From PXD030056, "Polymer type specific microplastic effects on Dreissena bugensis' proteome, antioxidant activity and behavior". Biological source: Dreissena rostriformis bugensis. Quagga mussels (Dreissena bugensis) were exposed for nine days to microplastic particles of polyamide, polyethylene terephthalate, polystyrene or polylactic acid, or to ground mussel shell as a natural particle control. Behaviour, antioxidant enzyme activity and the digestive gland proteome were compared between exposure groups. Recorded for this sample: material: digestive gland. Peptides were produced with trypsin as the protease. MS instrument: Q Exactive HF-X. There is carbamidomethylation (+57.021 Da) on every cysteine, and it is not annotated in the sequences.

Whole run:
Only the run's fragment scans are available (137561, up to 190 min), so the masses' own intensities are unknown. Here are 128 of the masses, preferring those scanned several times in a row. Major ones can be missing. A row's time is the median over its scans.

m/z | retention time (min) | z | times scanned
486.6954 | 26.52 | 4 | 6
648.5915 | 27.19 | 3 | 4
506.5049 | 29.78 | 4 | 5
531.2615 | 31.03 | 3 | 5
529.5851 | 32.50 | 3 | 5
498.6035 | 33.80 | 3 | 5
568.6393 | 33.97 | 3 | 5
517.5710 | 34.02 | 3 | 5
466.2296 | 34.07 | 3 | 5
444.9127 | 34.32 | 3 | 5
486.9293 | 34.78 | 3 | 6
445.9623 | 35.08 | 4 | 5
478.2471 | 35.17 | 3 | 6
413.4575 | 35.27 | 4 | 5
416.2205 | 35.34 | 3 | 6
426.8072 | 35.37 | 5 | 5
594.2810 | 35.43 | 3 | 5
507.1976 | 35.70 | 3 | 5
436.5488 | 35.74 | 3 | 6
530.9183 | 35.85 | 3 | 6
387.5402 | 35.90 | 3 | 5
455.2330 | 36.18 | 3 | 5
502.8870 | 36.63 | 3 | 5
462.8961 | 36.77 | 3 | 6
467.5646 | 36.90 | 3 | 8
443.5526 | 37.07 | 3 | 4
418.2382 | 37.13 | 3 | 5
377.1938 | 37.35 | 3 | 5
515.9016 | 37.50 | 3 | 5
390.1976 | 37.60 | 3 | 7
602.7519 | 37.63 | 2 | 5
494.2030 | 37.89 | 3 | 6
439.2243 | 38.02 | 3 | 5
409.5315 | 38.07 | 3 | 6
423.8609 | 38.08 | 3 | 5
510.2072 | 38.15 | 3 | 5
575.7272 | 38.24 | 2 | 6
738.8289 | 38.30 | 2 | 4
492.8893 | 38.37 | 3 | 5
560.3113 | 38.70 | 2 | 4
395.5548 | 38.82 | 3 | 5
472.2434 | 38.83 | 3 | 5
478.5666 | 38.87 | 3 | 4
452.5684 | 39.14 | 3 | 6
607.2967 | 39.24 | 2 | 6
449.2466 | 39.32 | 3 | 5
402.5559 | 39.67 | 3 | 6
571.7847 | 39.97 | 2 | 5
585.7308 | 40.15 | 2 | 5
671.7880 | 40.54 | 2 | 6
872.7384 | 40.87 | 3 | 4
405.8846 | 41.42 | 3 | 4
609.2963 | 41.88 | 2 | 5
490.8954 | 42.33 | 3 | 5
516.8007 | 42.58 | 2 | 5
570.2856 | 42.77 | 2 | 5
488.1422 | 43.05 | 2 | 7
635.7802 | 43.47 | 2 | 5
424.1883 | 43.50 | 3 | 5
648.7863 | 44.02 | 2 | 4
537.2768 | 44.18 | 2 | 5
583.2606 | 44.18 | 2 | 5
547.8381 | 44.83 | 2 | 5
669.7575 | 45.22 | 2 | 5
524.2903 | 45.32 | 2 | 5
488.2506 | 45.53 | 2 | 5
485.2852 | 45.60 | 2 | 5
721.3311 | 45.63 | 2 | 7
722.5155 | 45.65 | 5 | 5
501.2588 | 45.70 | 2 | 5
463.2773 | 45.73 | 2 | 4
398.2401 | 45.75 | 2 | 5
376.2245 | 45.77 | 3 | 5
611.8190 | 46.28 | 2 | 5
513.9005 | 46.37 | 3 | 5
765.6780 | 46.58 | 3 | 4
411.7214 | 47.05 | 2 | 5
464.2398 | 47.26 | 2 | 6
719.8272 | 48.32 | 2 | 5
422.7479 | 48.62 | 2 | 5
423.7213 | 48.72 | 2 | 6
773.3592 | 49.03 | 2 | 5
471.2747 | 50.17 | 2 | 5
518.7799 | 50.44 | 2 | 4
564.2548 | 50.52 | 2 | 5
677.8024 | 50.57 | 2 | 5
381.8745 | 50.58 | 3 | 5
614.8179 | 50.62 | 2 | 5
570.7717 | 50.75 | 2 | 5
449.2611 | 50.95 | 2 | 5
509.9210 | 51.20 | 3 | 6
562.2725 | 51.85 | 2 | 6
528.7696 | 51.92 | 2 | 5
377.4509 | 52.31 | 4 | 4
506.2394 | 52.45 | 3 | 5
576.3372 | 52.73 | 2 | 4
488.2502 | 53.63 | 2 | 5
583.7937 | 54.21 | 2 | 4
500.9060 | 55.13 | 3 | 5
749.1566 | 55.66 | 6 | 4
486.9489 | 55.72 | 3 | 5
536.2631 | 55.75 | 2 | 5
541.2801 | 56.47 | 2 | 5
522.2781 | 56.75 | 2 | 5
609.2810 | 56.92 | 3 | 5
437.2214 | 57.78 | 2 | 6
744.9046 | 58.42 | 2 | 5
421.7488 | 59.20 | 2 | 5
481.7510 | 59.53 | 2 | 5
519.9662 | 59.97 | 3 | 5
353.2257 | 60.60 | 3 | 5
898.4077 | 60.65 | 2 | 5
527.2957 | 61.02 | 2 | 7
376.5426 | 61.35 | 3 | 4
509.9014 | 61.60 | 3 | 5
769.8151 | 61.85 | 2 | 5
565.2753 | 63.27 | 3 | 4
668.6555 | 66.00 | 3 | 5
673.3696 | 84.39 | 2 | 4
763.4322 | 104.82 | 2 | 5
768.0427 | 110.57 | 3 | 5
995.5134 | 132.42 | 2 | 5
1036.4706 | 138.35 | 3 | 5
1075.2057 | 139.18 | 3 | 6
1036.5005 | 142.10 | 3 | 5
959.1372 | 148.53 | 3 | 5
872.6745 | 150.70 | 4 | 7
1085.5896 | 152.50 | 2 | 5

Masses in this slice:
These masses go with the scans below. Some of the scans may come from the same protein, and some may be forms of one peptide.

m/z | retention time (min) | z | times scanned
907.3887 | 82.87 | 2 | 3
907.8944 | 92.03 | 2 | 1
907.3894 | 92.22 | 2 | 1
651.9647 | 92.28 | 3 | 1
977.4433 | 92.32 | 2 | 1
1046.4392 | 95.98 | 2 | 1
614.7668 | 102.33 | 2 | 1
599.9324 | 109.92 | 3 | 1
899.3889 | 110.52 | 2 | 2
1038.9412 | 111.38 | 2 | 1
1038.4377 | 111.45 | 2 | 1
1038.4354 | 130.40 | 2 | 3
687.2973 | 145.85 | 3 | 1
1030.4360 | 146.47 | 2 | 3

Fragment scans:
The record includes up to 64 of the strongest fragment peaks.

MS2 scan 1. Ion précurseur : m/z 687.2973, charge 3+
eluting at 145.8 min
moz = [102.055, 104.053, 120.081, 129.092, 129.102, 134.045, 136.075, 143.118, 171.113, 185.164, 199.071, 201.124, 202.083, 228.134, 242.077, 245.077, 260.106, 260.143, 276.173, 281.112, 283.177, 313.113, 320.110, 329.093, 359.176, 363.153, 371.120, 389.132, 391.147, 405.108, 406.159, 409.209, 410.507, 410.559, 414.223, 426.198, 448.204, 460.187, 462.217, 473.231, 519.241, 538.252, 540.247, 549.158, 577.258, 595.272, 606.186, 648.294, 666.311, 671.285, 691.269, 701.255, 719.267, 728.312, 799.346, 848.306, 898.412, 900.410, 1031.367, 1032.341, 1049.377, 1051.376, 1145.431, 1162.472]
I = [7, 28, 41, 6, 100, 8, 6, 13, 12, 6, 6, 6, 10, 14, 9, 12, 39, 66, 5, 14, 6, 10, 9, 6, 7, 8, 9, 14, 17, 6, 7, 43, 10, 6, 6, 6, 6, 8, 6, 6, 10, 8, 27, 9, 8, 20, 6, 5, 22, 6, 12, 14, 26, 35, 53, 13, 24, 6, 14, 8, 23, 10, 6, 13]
Top hit: GSDECGIESNIVAGMMKFD
Assignment confidence: 99%
Alternative assignments: none found
Source protein: Cathepsin B-like cysteine proteinase (DPMN_021154, A0A9D4SAV5, Dreissena polymorpha)
Annotated peaks: Imm-E 102.06 | Imm-M 104.05 | Imm-F 120.08 | y1 134.05 | internal GI-CO 143.12 | internal GI 171.11 | internal SN 202.08 | internal NI 228.13 | b3-H2O 242.08 | internal DE 245.08 | internal AGM 260.11 | internal MK 260.14 | y2 281.11 | internal GMM 320.11 | internal VAGM 359.18 | b4-H2O 371.12 | b4 389.13 | internal AGMM 391.15 | internal DEC 405.11 | y3 409.21 | internal GMMK 448.20 | internal ECGI 460.19 | internal MMKF 538.25 | y4 540.25 | b5 549.16 | b6 606.19 | y5 671.29 | a7 691.27 | b7-H2O 701.26 | b7 719.27 | y6 728.31 | y7 799.35 | b8 848.31 | y8 898.41 | b10-H2O 1031.37 | b10-NH3 1032.34 | b10 1049.38 | b11-NH3 1145.43 | b11 1162.47

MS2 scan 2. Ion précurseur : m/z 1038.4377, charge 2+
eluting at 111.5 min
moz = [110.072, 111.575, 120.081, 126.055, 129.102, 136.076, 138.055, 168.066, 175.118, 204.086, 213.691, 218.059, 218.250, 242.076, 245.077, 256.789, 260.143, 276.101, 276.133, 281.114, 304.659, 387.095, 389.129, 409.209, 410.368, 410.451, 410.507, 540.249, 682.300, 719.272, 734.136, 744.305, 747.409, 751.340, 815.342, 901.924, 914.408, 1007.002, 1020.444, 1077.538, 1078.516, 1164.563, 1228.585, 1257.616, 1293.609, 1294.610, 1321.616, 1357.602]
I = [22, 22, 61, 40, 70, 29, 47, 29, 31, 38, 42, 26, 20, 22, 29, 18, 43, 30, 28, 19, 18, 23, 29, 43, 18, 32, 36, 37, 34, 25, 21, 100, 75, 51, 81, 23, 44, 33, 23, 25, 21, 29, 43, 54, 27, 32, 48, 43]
Against scan 1, this peptide measures about 15.99 Da heavier. Recurring here: that scan's b4, b7, y2, y3 and y4. Moved by the same mass: that scan's y6 to 744.31, y7 to 815.34, y8 to 914.41.
Top hit: GSDECGIESNIVAGM(+15.99)MKFD
Assignment confidence: 95%
Alternative assignments: GSDECGIESNIVAGMM(+15.99)KFD 5%
Source protein: Cathepsin B-like cysteine proteinase (DPMN_021154, A0A9D4SAV5, Dreissena polymorpha)
Annotated peaks for the leading candidate: Imm-F 120.08 | b3-H2O 242.08 | internal AGM(+15.99) 276.10 | y2 281.11 | b4 389.13 | y3 409.21 | y4 540.25 | b7 719.27 | y6 744.31 | y7-CH4SO 751.34 | y7 815.34 | y8 914.41 | y10-CH4SO 1077.54 | y11 1228.59 | y12-CH4SO 1293.61 | y12-CH4SO 13C 1294.61 | y12 1357.60

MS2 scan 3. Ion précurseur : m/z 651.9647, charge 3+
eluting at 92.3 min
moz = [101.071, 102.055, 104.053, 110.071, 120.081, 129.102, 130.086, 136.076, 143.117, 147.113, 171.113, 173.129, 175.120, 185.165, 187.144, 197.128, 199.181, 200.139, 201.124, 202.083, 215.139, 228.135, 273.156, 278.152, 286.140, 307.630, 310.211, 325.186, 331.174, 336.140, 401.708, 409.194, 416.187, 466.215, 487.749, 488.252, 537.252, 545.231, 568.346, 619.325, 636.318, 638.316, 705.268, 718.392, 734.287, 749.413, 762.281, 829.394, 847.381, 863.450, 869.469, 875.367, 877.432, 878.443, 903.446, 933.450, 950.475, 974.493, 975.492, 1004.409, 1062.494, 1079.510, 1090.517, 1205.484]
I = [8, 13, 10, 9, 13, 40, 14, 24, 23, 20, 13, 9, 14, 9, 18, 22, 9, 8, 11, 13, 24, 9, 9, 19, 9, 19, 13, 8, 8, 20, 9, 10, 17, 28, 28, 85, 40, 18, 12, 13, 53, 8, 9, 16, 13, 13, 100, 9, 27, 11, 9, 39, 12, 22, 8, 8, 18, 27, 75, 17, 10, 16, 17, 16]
Top hit: RGSDECGIESNIVAGMMK
Assignment confidence: 99%
Alternative assignments: none found
Source protein: Cathepsin B-like cysteine proteinase (DPMN_021154, A0A9D4SAV5, Dreissena polymorpha)
Annotated peaks: Imm-E 102.06 | Imm-M 104.05 | y1-H2O 129.10 | y1-NH3 130.09 | y1 147.11 | internal VAG 228.14 | y2 278.15 | y3 409.19 | b4 416.19 | y4 466.22 | y5 537.25 | b5 545.23 | y6 636.32 | b6 705.27 | a7 734.29 | y7 749.41 | b7 762.28 | y8 863.45 | b8 875.37 | y9-NH3 933.45 | y9 950.48 | b9 1004.41 | y10-NH3 1062.49 | y10 1079.51 | b11 1205.48

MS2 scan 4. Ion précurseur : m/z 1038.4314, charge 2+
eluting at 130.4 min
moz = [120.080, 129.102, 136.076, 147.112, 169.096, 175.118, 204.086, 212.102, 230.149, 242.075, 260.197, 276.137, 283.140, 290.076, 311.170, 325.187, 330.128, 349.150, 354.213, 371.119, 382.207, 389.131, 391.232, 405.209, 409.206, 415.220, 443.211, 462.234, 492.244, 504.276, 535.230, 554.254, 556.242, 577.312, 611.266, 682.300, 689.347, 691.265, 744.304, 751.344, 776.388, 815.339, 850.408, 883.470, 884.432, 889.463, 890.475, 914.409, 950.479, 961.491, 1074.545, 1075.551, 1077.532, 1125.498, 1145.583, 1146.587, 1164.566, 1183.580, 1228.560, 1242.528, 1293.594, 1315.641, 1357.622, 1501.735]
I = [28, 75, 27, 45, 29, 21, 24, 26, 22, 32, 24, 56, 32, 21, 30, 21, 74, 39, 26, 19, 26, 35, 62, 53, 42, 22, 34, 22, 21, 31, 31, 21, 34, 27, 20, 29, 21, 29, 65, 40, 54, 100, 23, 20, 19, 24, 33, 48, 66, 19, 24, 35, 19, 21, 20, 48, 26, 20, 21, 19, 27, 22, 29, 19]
The same precursor as scan 2, but 19 min later. A modification may sit on another residue here, which would move the fragments between the two sites. Shared peaks include that scan's b4, y3, y6, y7, y8, y11 and y12.
Top hit: GSDECGIESNIVAGMM(+15.99)KFD
Assignment confidence: 85%
Alternative assignments: none found
Source protein: Cathepsin B-like cysteine proteinase (DPMN_021154, A0A9D4SAV5, Dreissena polymorpha)
Annotated peaks: Imm-F 120.08 | b3-H2O 242.08 | b4-H2O 371.12 | b4 389.13 | y3 409.21 | y4-CH4SO 492.24 | y4 556.24 | y6 744.30 | y7-CH4SO 751.34 | y7 815.34 | y8-CH4SO 850.41 | y8 914.41 | y10-CH4SO 1077.53 | y11-CH4SO 1164.57 | y11 1228.56 | y12 1357.62

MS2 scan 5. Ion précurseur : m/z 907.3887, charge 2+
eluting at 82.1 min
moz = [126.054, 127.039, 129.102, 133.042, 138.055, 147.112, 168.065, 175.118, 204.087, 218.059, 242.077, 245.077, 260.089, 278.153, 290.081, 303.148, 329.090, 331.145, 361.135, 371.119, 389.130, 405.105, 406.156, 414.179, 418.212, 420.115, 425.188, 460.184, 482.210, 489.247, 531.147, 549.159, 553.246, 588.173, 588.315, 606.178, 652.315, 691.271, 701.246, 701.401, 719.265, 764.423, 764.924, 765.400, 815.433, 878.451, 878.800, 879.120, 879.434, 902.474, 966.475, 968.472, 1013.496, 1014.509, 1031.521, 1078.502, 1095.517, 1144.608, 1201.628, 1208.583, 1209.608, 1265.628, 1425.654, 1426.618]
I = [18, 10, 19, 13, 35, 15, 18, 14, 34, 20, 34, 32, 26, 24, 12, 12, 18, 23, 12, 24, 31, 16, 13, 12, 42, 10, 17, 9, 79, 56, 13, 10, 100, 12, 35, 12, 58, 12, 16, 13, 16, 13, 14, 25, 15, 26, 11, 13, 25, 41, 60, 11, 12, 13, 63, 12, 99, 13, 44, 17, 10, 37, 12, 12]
Against scan 4, this peptide measures about 262.09 Da lighter. Recurring here: scan 4's b4. Moved by the same mass: scan 4's y6 to 482.21 (y4 here), y7 to 553.25 (y5 here), y8 to 652.32 (y6 here), y11 to 966.48 (y9 here), y12 to 1095.52 (y10 here).
Top hit: GSDECGIESNIVAGM(+15.99)MK
Assignment confidence: 90%
Alternative assignments: GSDECGIESNIVAGMM(+15.99)K 10%
Source protein: Cathepsin B-like cysteine proteinase (DPMN_021154, A0A9D4SAV5, Dreissena polymorpha)
Annotated peaks for the leading candidate: y1-H2O 129.10 | Imm-C(cam) 133.04 | y1 147.11 | internal CG 218.06 | b3-H2O 242.08 | internal DE 245.08 | b3 260.09 | y2 278.15 | internal EC 290.08 | internal CGI 331.15 | a4 361.14 | b4-H2O 371.12 | b4 389.13 | internal DEC 405.11 | y4-CH4SO 418.21 | y3 425.19 | internal ECGI 460.18 | y4 482.21 | y5-CH4SO 489.25 | b5-H2O 531.15 | b5 549.16 | y5 553.25 | b6-H2O 588.17 | y6-CH4SO 588.32 | b6 606.18 | y6 652.32 | a7 691.27 | y7-CH4SO 701.40 | b7 719.27 | y7 765.40 | y8 879.43 | y9-CH4SO 902.47 | y9 966.48 | y10-CH4SO 1031.52 | y10 1095.52 | y11-CH4SO 1144.61 | y12-CH4SO 1201.63 | y12 1265.63 | y13 1425.65

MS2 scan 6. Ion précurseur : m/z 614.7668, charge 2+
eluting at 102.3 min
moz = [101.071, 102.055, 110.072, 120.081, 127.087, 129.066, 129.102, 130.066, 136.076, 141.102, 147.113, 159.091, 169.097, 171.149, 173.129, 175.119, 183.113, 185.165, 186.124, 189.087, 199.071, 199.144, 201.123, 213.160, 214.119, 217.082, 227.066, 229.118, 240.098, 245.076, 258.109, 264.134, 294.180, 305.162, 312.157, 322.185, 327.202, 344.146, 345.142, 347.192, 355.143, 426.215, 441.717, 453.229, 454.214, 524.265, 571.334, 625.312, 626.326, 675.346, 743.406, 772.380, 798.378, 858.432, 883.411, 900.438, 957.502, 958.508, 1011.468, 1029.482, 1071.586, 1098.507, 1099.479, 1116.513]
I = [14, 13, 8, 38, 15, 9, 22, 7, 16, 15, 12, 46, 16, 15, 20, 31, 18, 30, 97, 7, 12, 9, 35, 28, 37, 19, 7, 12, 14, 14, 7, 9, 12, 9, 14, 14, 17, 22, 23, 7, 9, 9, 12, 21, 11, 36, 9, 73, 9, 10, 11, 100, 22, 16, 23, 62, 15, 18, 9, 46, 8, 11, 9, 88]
Top hit: EDWGDQGFFK
Assignment confidence: 85%
Alternative assignments: none found
Source protein: Cathepsin B-like cysteine proteinase (DPMN_021154, A0A9D4SAV5, Dreissena polymorpha)
Annotated peaks: Imm-Q 101.07 | a1 102.06 | Imm-F 120.08 | y1-H2O 129.10 | y1 147.11 | Imm-W 159.09 | a2 217.08 | b2-H2O 227.07 | b2 245.08 | y2 294.18 | y5 626.33 | y7 798.38 | y9 1099.48

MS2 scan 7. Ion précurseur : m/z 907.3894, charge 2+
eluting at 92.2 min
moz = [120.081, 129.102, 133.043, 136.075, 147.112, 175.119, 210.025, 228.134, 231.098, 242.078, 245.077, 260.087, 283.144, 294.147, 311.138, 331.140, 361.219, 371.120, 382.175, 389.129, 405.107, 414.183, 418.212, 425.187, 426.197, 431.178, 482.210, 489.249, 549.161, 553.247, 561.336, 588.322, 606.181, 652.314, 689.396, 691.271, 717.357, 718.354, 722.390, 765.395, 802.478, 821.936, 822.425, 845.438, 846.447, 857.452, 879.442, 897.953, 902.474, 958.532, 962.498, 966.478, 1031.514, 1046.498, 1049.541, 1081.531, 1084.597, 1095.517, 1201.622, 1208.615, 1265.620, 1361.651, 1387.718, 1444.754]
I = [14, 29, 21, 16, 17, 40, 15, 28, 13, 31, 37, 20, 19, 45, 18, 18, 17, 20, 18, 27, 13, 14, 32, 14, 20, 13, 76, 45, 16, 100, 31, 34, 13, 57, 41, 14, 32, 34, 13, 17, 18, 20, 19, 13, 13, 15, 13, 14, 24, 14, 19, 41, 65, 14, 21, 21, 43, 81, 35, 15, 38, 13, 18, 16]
Same precursor as scan 5, but 10 min later. A modification may sit on another residue here, which would move the fragments between the two sites. Shared peaks include scan 5's y4, y5, y6, y7, y8, y9, y10 and y12.
Top hit: GSDECGIESNIVAGMM(+15.99)K
Assignment confidence: 90%
Alternative assignments: GSDECGIESNIVAGM(+15.99)MK 5%
Source protein: Cathepsin B-like cysteine proteinase (DPMN_021154, A0A9D4SAV5, Dreissena polymorpha)
Annotated peaks for the leading candidate: y1-H2O 129.10 | Imm-C(cam) 133.04 | y1 147.11 | internal VAG 228.13 | b3-H2O 242.08 | b3 260.09 | y2 294.15 | internal CGI 331.14 | b4-H2O 371.12 | b4 389.13 | internal DEC 405.11 | y4-CH4SO 418.21 | y3 425.19 | y4 482.21 | y5-CH4SO 489.25 | b5 549.16 | y5 553.25 | b6 606.18 | y6 652.31 | y7 765.40 | y8 879.44 | y9-CH4SO 902.47 | y9 966.48 | y10-CH4SO 1031.51 | y10 1095.52 | y12-CH4SO 1201.62 | y12 1265.62 | y13-CH4SO 1361.65

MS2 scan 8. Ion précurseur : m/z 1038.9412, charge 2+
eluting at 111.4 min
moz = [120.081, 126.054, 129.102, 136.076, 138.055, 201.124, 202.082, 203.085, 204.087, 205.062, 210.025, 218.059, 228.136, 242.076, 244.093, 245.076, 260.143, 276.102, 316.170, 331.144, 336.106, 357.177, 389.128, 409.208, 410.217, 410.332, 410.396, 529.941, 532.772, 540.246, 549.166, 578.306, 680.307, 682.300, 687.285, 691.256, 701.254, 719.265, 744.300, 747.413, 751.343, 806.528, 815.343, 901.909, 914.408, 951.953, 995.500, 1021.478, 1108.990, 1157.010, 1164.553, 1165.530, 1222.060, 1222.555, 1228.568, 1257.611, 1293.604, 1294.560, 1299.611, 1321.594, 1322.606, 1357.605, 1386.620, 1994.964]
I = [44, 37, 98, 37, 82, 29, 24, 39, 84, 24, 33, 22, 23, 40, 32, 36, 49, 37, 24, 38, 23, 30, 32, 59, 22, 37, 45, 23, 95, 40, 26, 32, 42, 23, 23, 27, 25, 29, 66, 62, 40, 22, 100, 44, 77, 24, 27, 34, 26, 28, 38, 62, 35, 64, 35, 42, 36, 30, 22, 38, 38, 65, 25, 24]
Top hit: GSDECGIESNIVAGM(+15.99)MKFD via the M+1 peak
Assignment confidence: 90%
Alternative assignments: GSDECGIESNIVAGMM(+15.99)KFD via the M+1 peak 10%
Source protein: Cathepsin B-like cysteine proteinase (DPMN_021154, A0A9D4SAV5, Dreissena polymorpha)
Annotated peaks for the leading candidate: Imm-F 120.08 | internal VAG 228.14 | b3-H2O 242.08 | internal AGM(+15.99) 276.10 | internal CGI 331.14 | internal GM(+15.99)M 336.11 | b4 389.13 | y3 409.21 | y4 540.25 | b5 549.17 | y6-CH4SO 680.31 | y5 687.29 | b7-H2O 701.25 | b7 719.27 | y6 744.30 | y7-CH4SO 751.34 | y7 815.34 | y8 914.41 | y11 1228.57 | y12-CH4SO 1293.60 | y12 1357.61

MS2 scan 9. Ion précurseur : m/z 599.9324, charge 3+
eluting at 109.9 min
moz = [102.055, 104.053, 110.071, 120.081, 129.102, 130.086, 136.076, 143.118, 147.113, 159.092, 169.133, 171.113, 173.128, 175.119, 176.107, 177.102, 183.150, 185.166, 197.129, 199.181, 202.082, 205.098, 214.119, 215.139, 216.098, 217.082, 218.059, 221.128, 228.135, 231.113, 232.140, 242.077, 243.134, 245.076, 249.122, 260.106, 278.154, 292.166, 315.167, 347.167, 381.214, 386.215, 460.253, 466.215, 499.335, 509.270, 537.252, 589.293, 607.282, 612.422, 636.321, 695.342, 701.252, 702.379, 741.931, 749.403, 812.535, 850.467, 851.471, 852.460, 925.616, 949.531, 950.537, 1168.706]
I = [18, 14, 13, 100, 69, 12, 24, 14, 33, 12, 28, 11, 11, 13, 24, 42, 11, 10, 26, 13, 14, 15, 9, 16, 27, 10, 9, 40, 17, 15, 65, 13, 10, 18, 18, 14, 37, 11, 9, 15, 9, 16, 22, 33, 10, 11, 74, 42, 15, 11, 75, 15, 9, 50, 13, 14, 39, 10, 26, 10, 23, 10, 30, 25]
Relative to scan 5, this peptide measures about 15.99 Da lighter. Recurring here: scan 5's y1 and y2. Moved by the same mass: scan 5's y4 to 466.22, y5 to 537.25, y6 to 636.32, y7 to 749.40.
Top hit: GSDECGIESNIVAGMMK
Assignment confidence: 90%
Alternative assignments: none found
Source protein: Cathepsin B-like cysteine proteinase (DPMN_021154, A0A9D4SAV5, Dreissena polymorpha)
Annotated peaks: Imm-E 102.06 | Imm-M 104.05 | y1-H2O 129.10 | y1-NH3 130.09 | y1 147.11 | y3++ 205.10 | internal VAG 228.14 | b3-H2O 242.08 | internal AGM 260.11 | y2 278.15 | internal SNI 315.17 | y4 466.22 | y5 537.25 | y6 636.32 | b7-H2O 701.25 | y7 749.40
Likely interfering peptide: GFITNVNEISLIRPVK [z=3] - y4 499.34 | y5 612.42 | y7 812.54 | y8 925.62 | y10 1168.71

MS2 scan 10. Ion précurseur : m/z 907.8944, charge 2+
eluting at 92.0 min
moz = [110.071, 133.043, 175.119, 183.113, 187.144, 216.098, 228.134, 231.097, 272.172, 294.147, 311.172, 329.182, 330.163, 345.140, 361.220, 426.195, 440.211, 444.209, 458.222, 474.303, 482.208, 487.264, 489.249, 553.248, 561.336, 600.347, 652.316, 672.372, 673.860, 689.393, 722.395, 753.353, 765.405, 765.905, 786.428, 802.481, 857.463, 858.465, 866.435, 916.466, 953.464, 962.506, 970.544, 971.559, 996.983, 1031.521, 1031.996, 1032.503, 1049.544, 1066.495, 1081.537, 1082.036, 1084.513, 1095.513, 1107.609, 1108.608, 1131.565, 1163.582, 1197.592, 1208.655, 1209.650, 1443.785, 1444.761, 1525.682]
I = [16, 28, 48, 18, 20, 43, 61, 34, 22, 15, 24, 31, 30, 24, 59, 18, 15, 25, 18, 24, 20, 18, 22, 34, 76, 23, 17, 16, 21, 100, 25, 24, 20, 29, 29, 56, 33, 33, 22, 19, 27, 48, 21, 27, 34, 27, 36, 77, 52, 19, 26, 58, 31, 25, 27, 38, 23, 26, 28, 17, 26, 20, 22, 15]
Top hit: GSDECGIESNIVAGMM(+15.99)K via the M+1 peak
Assignment confidence: 75%
Alternative assignments: GSDECGIESNIVAGM(+15.99)MK via the M+1 peak 5%
Source protein: Cathepsin B-like cysteine proteinase (DPMN_021154, A0A9D4SAV5, Dreissena polymorpha), if the peptide is right
Annotated peaks for the leading candidate: Imm-C(cam) 133.04 | y2 294.15 | y4 482.21 | y5-CH4SO 489.25 | y5 553.25 | y6 652.32 | y7 765.41 | y10-CH4SO 1031.52 | y10 1095.51

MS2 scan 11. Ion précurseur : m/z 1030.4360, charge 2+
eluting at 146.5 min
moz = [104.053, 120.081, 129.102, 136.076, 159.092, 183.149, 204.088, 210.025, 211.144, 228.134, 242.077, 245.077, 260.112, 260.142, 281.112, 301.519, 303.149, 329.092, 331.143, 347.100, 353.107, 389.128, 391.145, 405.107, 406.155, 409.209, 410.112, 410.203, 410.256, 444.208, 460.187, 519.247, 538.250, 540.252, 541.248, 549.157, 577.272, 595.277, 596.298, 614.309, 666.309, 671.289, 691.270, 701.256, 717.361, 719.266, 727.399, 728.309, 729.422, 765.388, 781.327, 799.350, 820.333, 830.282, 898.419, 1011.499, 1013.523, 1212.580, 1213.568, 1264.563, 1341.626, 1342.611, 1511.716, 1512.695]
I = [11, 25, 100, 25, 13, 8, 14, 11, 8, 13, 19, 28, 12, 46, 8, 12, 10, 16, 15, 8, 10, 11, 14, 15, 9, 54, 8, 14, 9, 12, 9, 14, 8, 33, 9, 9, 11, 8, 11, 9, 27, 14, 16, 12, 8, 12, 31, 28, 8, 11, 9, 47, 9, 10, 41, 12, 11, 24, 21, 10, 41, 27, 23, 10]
Same neutral mass as scan 1, at another charge. Shared peaks include that scan's b7, y2, y3, y4, y5, y6, y7 and y8.
Top hit: GSDECGIESNIVAGMMKFD
Assignment confidence: 99%
Alternative assignments: none found
Source protein: Cathepsin B-like cysteine proteinase (DPMN_021154, A0A9D4SAV5, Dreissena polymorpha)
Annotated peaks: Imm-M 104.05 | Imm-F 120.08 | internal VAG 228.13 | b3-H2O 242.08 | y2 281.11 | internal ECG-H2O 329.09 | internal CGI 331.14 | internal ECG 347.10 | b4 389.13 | internal AGMM 391.15 | internal DEC 405.11 | y3 409.21 | internal IESN 444.21 | internal ECGI 460.19 | internal MMKF 538.25 | y4 540.25 | b5 549.16 | y5 671.29 | a7 691.27 | b7-H2O 701.26 | b7 719.27 | y6 728.31 | y7-H2O 781.33 | y7 799.35 | y8 898.42 | y9 1011.50 | y11 1212.58 | y12 1341.63 | y14 1511.72

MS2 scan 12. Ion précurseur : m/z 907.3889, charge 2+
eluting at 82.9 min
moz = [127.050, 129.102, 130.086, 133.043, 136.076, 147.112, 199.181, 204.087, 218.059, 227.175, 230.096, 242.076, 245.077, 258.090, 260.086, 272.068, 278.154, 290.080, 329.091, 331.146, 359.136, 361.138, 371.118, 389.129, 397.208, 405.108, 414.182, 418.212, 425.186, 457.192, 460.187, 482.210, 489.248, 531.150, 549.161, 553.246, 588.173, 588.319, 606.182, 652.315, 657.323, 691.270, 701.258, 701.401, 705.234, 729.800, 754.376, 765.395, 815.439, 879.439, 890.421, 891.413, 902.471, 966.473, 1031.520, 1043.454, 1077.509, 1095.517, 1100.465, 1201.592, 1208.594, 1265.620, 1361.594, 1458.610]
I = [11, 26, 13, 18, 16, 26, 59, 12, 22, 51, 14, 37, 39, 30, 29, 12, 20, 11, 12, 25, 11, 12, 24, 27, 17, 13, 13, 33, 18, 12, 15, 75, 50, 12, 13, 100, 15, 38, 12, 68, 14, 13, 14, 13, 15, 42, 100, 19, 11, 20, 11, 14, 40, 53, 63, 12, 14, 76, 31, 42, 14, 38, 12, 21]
Same precursor as scan 5. The peaks in common include that scan's y4, y5, y6, y7, y8, y9, y10 and y12.
Top hit: GSDECGIESNIVAGM(+15.99)MK
Assignment confidence: 85%
Alternative assignments: GSDECGIESNIVAGMM(+15.99)K 15%
Source protein: Cathepsin B-like cysteine proteinase (DPMN_021154, A0A9D4SAV5, Dreissena polymorpha)
Annotated peaks for the leading candidate: b2-H2O 127.05 | y1-H2O 129.10 | y1-NH3 130.09 | Imm-C(cam) 133.04 | y1 147.11 | internal CG 218.06 | b3-H2O 242.08 | internal DE 245.08 | b3 260.09 | internal EC-H2O 272.07 | y2 278.15 | internal EC 290.08 | internal CGI 331.15 | b4-H2O 371.12 | b4 389.13 | internal DEC 405.11 | y4-CH4SO 418.21 | y3 425.19 | internal ECGI 460.19 | y4 482.21 | y5-CH4SO 489.25 | b5-H2O 531.15 | b5 549.16 | y5 553.25 | b6-H2O 588.17 | y6-CH4SO 588.32 | b6 606.18 | y6 652.32 | b7-H2O 701.26 | y7-CH4SO 701.40 | y7 765.40 | y8-CH4SO 815.44 | y8 879.44 | y9-CH4SO 902.47 | y9 966.47 | y10-CH4SO 1031.52 | y10-H2O 1077.51 | y10 1095.52 | y11 1208.59 | y12 1265.62

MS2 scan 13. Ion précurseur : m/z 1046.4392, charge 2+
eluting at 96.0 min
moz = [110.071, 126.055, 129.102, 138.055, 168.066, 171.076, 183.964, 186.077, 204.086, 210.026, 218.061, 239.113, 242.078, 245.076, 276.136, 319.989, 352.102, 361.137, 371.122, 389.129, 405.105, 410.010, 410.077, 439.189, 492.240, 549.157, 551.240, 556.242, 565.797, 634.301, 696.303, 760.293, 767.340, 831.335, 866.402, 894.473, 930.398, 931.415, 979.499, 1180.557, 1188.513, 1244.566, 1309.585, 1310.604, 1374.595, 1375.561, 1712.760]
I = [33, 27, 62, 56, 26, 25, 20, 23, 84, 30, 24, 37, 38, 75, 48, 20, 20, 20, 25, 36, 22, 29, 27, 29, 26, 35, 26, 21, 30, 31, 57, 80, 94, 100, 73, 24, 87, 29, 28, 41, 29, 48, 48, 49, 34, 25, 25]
Compared with scan 2, the neutral mass is about 16.00 Da heavier. Shared peaks include that scan's b4. Moved by the same mass: that scan's y4 to 556.24, y6 to 760.29, y7 to 831.34, y8 to 930.40, y11 to 1244.57.
Top hit: GSDECGIESNIVAGM(+15.99)M(+15.99)KFD
Assignment confidence: 90%
Alternative assignments: none found
Source protein: Cathepsin B-like cysteine proteinase (DPMN_021154, A0A9D4SAV5, Dreissena polymorpha)
Annotated peaks: b3-H2O 242.08 | a4 361.14 | b4-H2O 371.12 | b4 389.13 | internal DEC 405.11 | y4-CH4SO 492.24 | b5 549.16 | y4 556.24 | y6-CH4SO 696.30 | y6 760.29 | y7-CH4SO 767.34 | y7 831.34 | y8-CH4SO 866.40 | y8 930.40 | y11-CH4SO 1180.56 | y11 1244.57

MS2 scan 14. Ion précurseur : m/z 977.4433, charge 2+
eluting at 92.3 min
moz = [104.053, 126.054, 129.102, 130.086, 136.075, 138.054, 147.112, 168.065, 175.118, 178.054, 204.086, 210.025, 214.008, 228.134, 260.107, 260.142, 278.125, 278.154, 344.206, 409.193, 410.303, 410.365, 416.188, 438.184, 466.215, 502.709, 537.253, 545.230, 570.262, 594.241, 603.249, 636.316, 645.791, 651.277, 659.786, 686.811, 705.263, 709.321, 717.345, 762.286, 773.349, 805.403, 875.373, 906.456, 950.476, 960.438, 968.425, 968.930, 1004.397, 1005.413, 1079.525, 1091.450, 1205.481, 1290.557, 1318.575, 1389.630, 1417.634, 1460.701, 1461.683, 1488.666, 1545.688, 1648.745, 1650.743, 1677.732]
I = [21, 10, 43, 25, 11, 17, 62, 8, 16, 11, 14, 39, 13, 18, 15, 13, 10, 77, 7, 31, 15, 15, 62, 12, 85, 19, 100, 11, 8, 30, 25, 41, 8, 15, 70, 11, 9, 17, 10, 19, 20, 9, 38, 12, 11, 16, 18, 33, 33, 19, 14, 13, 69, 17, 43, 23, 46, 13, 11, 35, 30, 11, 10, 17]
Same neutral mass as scan 3, at another charge and at about the same time. Shared peaks include scan 3's y1, y2, y3, y4, y5, y6, y9 and y10.
Top hit: RGSDECGIESNIVAGMMK
Assignment confidence: 99%
Alternative assignments: none found
Source protein: Cathepsin B-like cysteine proteinase (DPMN_021154, A0A9D4SAV5, Dreissena polymorpha)
Annotated peaks: Imm-M 104.05 | y1-H2O 129.10 | y1-NH3 130.09 | y1 147.11 | internal NI 228.13 | internal AGM 260.11 | y2-H2O 260.14 | y2 278.15 | y3 409.19 | b4 416.19 | y4 466.22 | b9++ 502.71 | y5 537.25 | b5 545.23 | b11-H2O++ 594.24 | b11++ 603.25 | y6 636.32 | b12-NH3++ 651.28 | b12++ 659.79 | b6 705.26 | b13++ 709.32 | b7 762.29 | b15++ 773.35 | b8 875.37 | y9 950.48 | p-H2O++ 968.43 | p-NH3++ 968.93 | b9 1004.40 | y10 1079.53 | b10 1091.45 | b11 1205.48 | b12 1318.58 | a13 1389.63 | b13 1417.63 | b14 1488.67 | b15 1545.69

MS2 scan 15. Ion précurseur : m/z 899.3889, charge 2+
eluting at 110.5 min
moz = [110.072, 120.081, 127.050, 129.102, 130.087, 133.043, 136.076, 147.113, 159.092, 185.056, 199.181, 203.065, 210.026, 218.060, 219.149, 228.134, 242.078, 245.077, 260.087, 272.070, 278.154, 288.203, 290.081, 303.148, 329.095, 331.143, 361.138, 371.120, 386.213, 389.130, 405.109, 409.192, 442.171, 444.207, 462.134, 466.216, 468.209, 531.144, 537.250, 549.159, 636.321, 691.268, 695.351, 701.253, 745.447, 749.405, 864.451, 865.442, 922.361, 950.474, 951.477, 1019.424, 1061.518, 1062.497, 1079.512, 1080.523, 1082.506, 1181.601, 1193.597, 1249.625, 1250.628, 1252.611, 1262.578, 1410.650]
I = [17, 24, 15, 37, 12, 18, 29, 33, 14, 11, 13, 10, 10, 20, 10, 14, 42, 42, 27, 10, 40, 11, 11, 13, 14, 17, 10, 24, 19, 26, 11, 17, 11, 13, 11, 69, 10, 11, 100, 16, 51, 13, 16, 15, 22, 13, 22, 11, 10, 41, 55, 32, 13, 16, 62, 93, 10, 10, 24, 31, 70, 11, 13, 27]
The same neutral mass as scan 9, in a different charge state. Recurring here: that scan's y1, y2, y4, y5, y6 and y7.
Top hit: GSDECGIESNIVAGMMK
Assignment confidence: 90%
Alternative assignments: none found
Source protein: Cathepsin B-like cysteine proteinase (DPMN_021154, A0A9D4SAV5, Dreissena polymorpha)
Annotated peaks: b2-H2O 127.05 | y1-H2O 129.10 | y1-NH3 130.09 | Imm-C(cam) 133.04 | y1 147.11 | internal SD-H2O 185.06 | internal SD 203.07 | internal CG 218.06 | internal NI 228.13 | b3-H2O 242.08 | internal DE 245.08 | b3 260.09 | internal EC-H2O 272.07 | y2 278.15 | internal EC 290.08 | internal CGI 331.14 | b4-H2O 371.12 | b4 389.13 | internal DEC 405.11 | y3 409.19 | internal IESN 444.21 | y4 466.22 | b5-H2O 531.14 | y5 537.25 | b5 549.16 | y6 636.32 | b7-H2O 701.25 | y7 749.41 | y9 950.47 | y10-H2O 1061.52 | y10-NH3 1062.50 | y10 1079.51 | y12 1249.63

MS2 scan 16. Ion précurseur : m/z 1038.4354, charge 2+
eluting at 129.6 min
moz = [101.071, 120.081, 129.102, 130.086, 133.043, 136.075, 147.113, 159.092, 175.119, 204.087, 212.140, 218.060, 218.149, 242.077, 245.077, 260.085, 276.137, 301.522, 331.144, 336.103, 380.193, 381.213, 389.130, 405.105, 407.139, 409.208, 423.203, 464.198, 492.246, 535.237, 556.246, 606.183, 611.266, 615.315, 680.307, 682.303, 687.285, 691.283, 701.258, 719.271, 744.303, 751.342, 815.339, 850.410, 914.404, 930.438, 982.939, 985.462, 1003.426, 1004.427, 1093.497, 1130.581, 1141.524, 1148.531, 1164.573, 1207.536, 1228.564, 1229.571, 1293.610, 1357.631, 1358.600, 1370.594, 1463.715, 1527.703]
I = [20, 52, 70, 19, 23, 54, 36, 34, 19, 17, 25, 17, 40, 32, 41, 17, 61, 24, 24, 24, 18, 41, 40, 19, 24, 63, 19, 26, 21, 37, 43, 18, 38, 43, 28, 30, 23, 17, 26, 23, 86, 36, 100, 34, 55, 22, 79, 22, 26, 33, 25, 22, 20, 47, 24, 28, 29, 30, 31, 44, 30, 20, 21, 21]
Same precursor as scan 2, but 18 min later. A modification may sit on another residue here, which would move the fragments between the two sites. Shared peaks include scan 2's b4, b7, y3, y6, y7, y8, y11 and y12.
Top hit: GSDECGIESNIVAGMM(+15.99)KFD
Assignment confidence: 90%
Alternative assignments: GSDECGIESNIVAGM(+15.99)MKFD 5%
Source protein: Cathepsin B-like cysteine proteinase (DPMN_021154, A0A9D4SAV5, Dreissena polymorpha)
Annotated peaks for the leading candidate: Imm-F 120.08 | Imm-C(cam) 133.04 | b3-H2O 242.08 | b3 260.09 | internal CGI 331.14 | internal GMM(+15.99) 336.10 | b4 389.13 | internal DEC 405.11 | internal AGMM(+15.99) 407.14 | y3 409.21 | internal M(+15.99)KF 423.20 | internal GMM(+15.99)K 464.20 | y4-CH4SO 492.25 | y4 556.25 | b6 606.18 | y6-CH4SO 680.31 | y5 687.29 | b7-H2O 701.26 | b7 719.27 | y6 744.30 | y7-CH4SO 751.34 | y7 815.34 | y8-CH4SO 850.41 | y8 914.40 | y10 1141.52 | y11-CH4SO 1164.57 | y11 1228.56 | y11 13C 1229.57 | y12-CH4SO 1293.61 | y12 1357.63 | y14-CH4SO 1463.72 | y14 1527.70

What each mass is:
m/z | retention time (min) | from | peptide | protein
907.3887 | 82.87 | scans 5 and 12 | GSDECGIESNIVAGM(+15.99)MK (site uncertain) | Cathepsin B-like cysteine proteinase (A0A9D4SAV5)
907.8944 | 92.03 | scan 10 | GSDECGIESNIVAGMM(+15.99)K via the M+1 peak (uncertain) | Cathepsin B-like cysteine proteinase (A0A9D4SAV5), if the peptide is right
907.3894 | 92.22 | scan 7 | GSDECGIESNIVAGMM(+15.99)K (site uncertain) | Cathepsin B-like cysteine proteinase (A0A9D4SAV5)
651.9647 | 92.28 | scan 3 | RGSDECGIESNIVAGMMK | Cathepsin B-like cysteine proteinase (A0A9D4SAV5)
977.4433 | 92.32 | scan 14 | RGSDECGIESNIVAGMMK | Cathepsin B-like cysteine proteinase (A0A9D4SAV5)
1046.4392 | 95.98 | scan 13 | GSDECGIESNIVAGM(+15.99)M(+15.99)KFD | Cathepsin B-like cysteine proteinase (A0A9D4SAV5)
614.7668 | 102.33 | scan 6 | EDWGDQGFFK | Cathepsin B-like cysteine proteinase (A0A9D4SAV5)
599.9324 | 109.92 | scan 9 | GSDECGIESNIVAGMMK | Cathepsin B-like cysteine proteinase (A0A9D4SAV5)
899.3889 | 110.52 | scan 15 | GSDECGIESNIVAGMMK | Cathepsin B-like cysteine proteinase (A0A9D4SAV5)
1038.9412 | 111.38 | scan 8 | GSDECGIESNIVAGM(+15.99)MKFD via the M+1 peak (site uncertain) | Cathepsin B-like cysteine proteinase (A0A9D4SAV5)
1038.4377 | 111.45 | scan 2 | GSDECGIESNIVAGM(+15.99)MKFD (site uncertain) | Cathepsin B-like cysteine proteinase (A0A9D4SAV5)
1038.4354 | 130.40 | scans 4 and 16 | GSDECGIESNIVAGMM(+15.99)KFD (site uncertain) | Cathepsin B-like cysteine proteinase (A0A9D4SAV5)
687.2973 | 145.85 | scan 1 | GSDECGIESNIVAGMMKFD | Cathepsin B-like cysteine proteinase (A0A9D4SAV5)
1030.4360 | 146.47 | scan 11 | GSDECGIESNIVAGMMKFD | Cathepsin B-like cysteine proteinase (A0A9D4SAV5)

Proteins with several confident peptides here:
- Scans 1, 2, 3, 4, 5, 6, 7, 8, 9, 11, 12, 13, 14, 15 and 16: 4 peptides of Cathepsin B-like cysteine proteinase (DPMN_021154, A0A9D4SAV5, Dreissena polymorpha). These scans cover residues 305-314 and 317-336 of its 336 residues. Scan 10 may belong here too.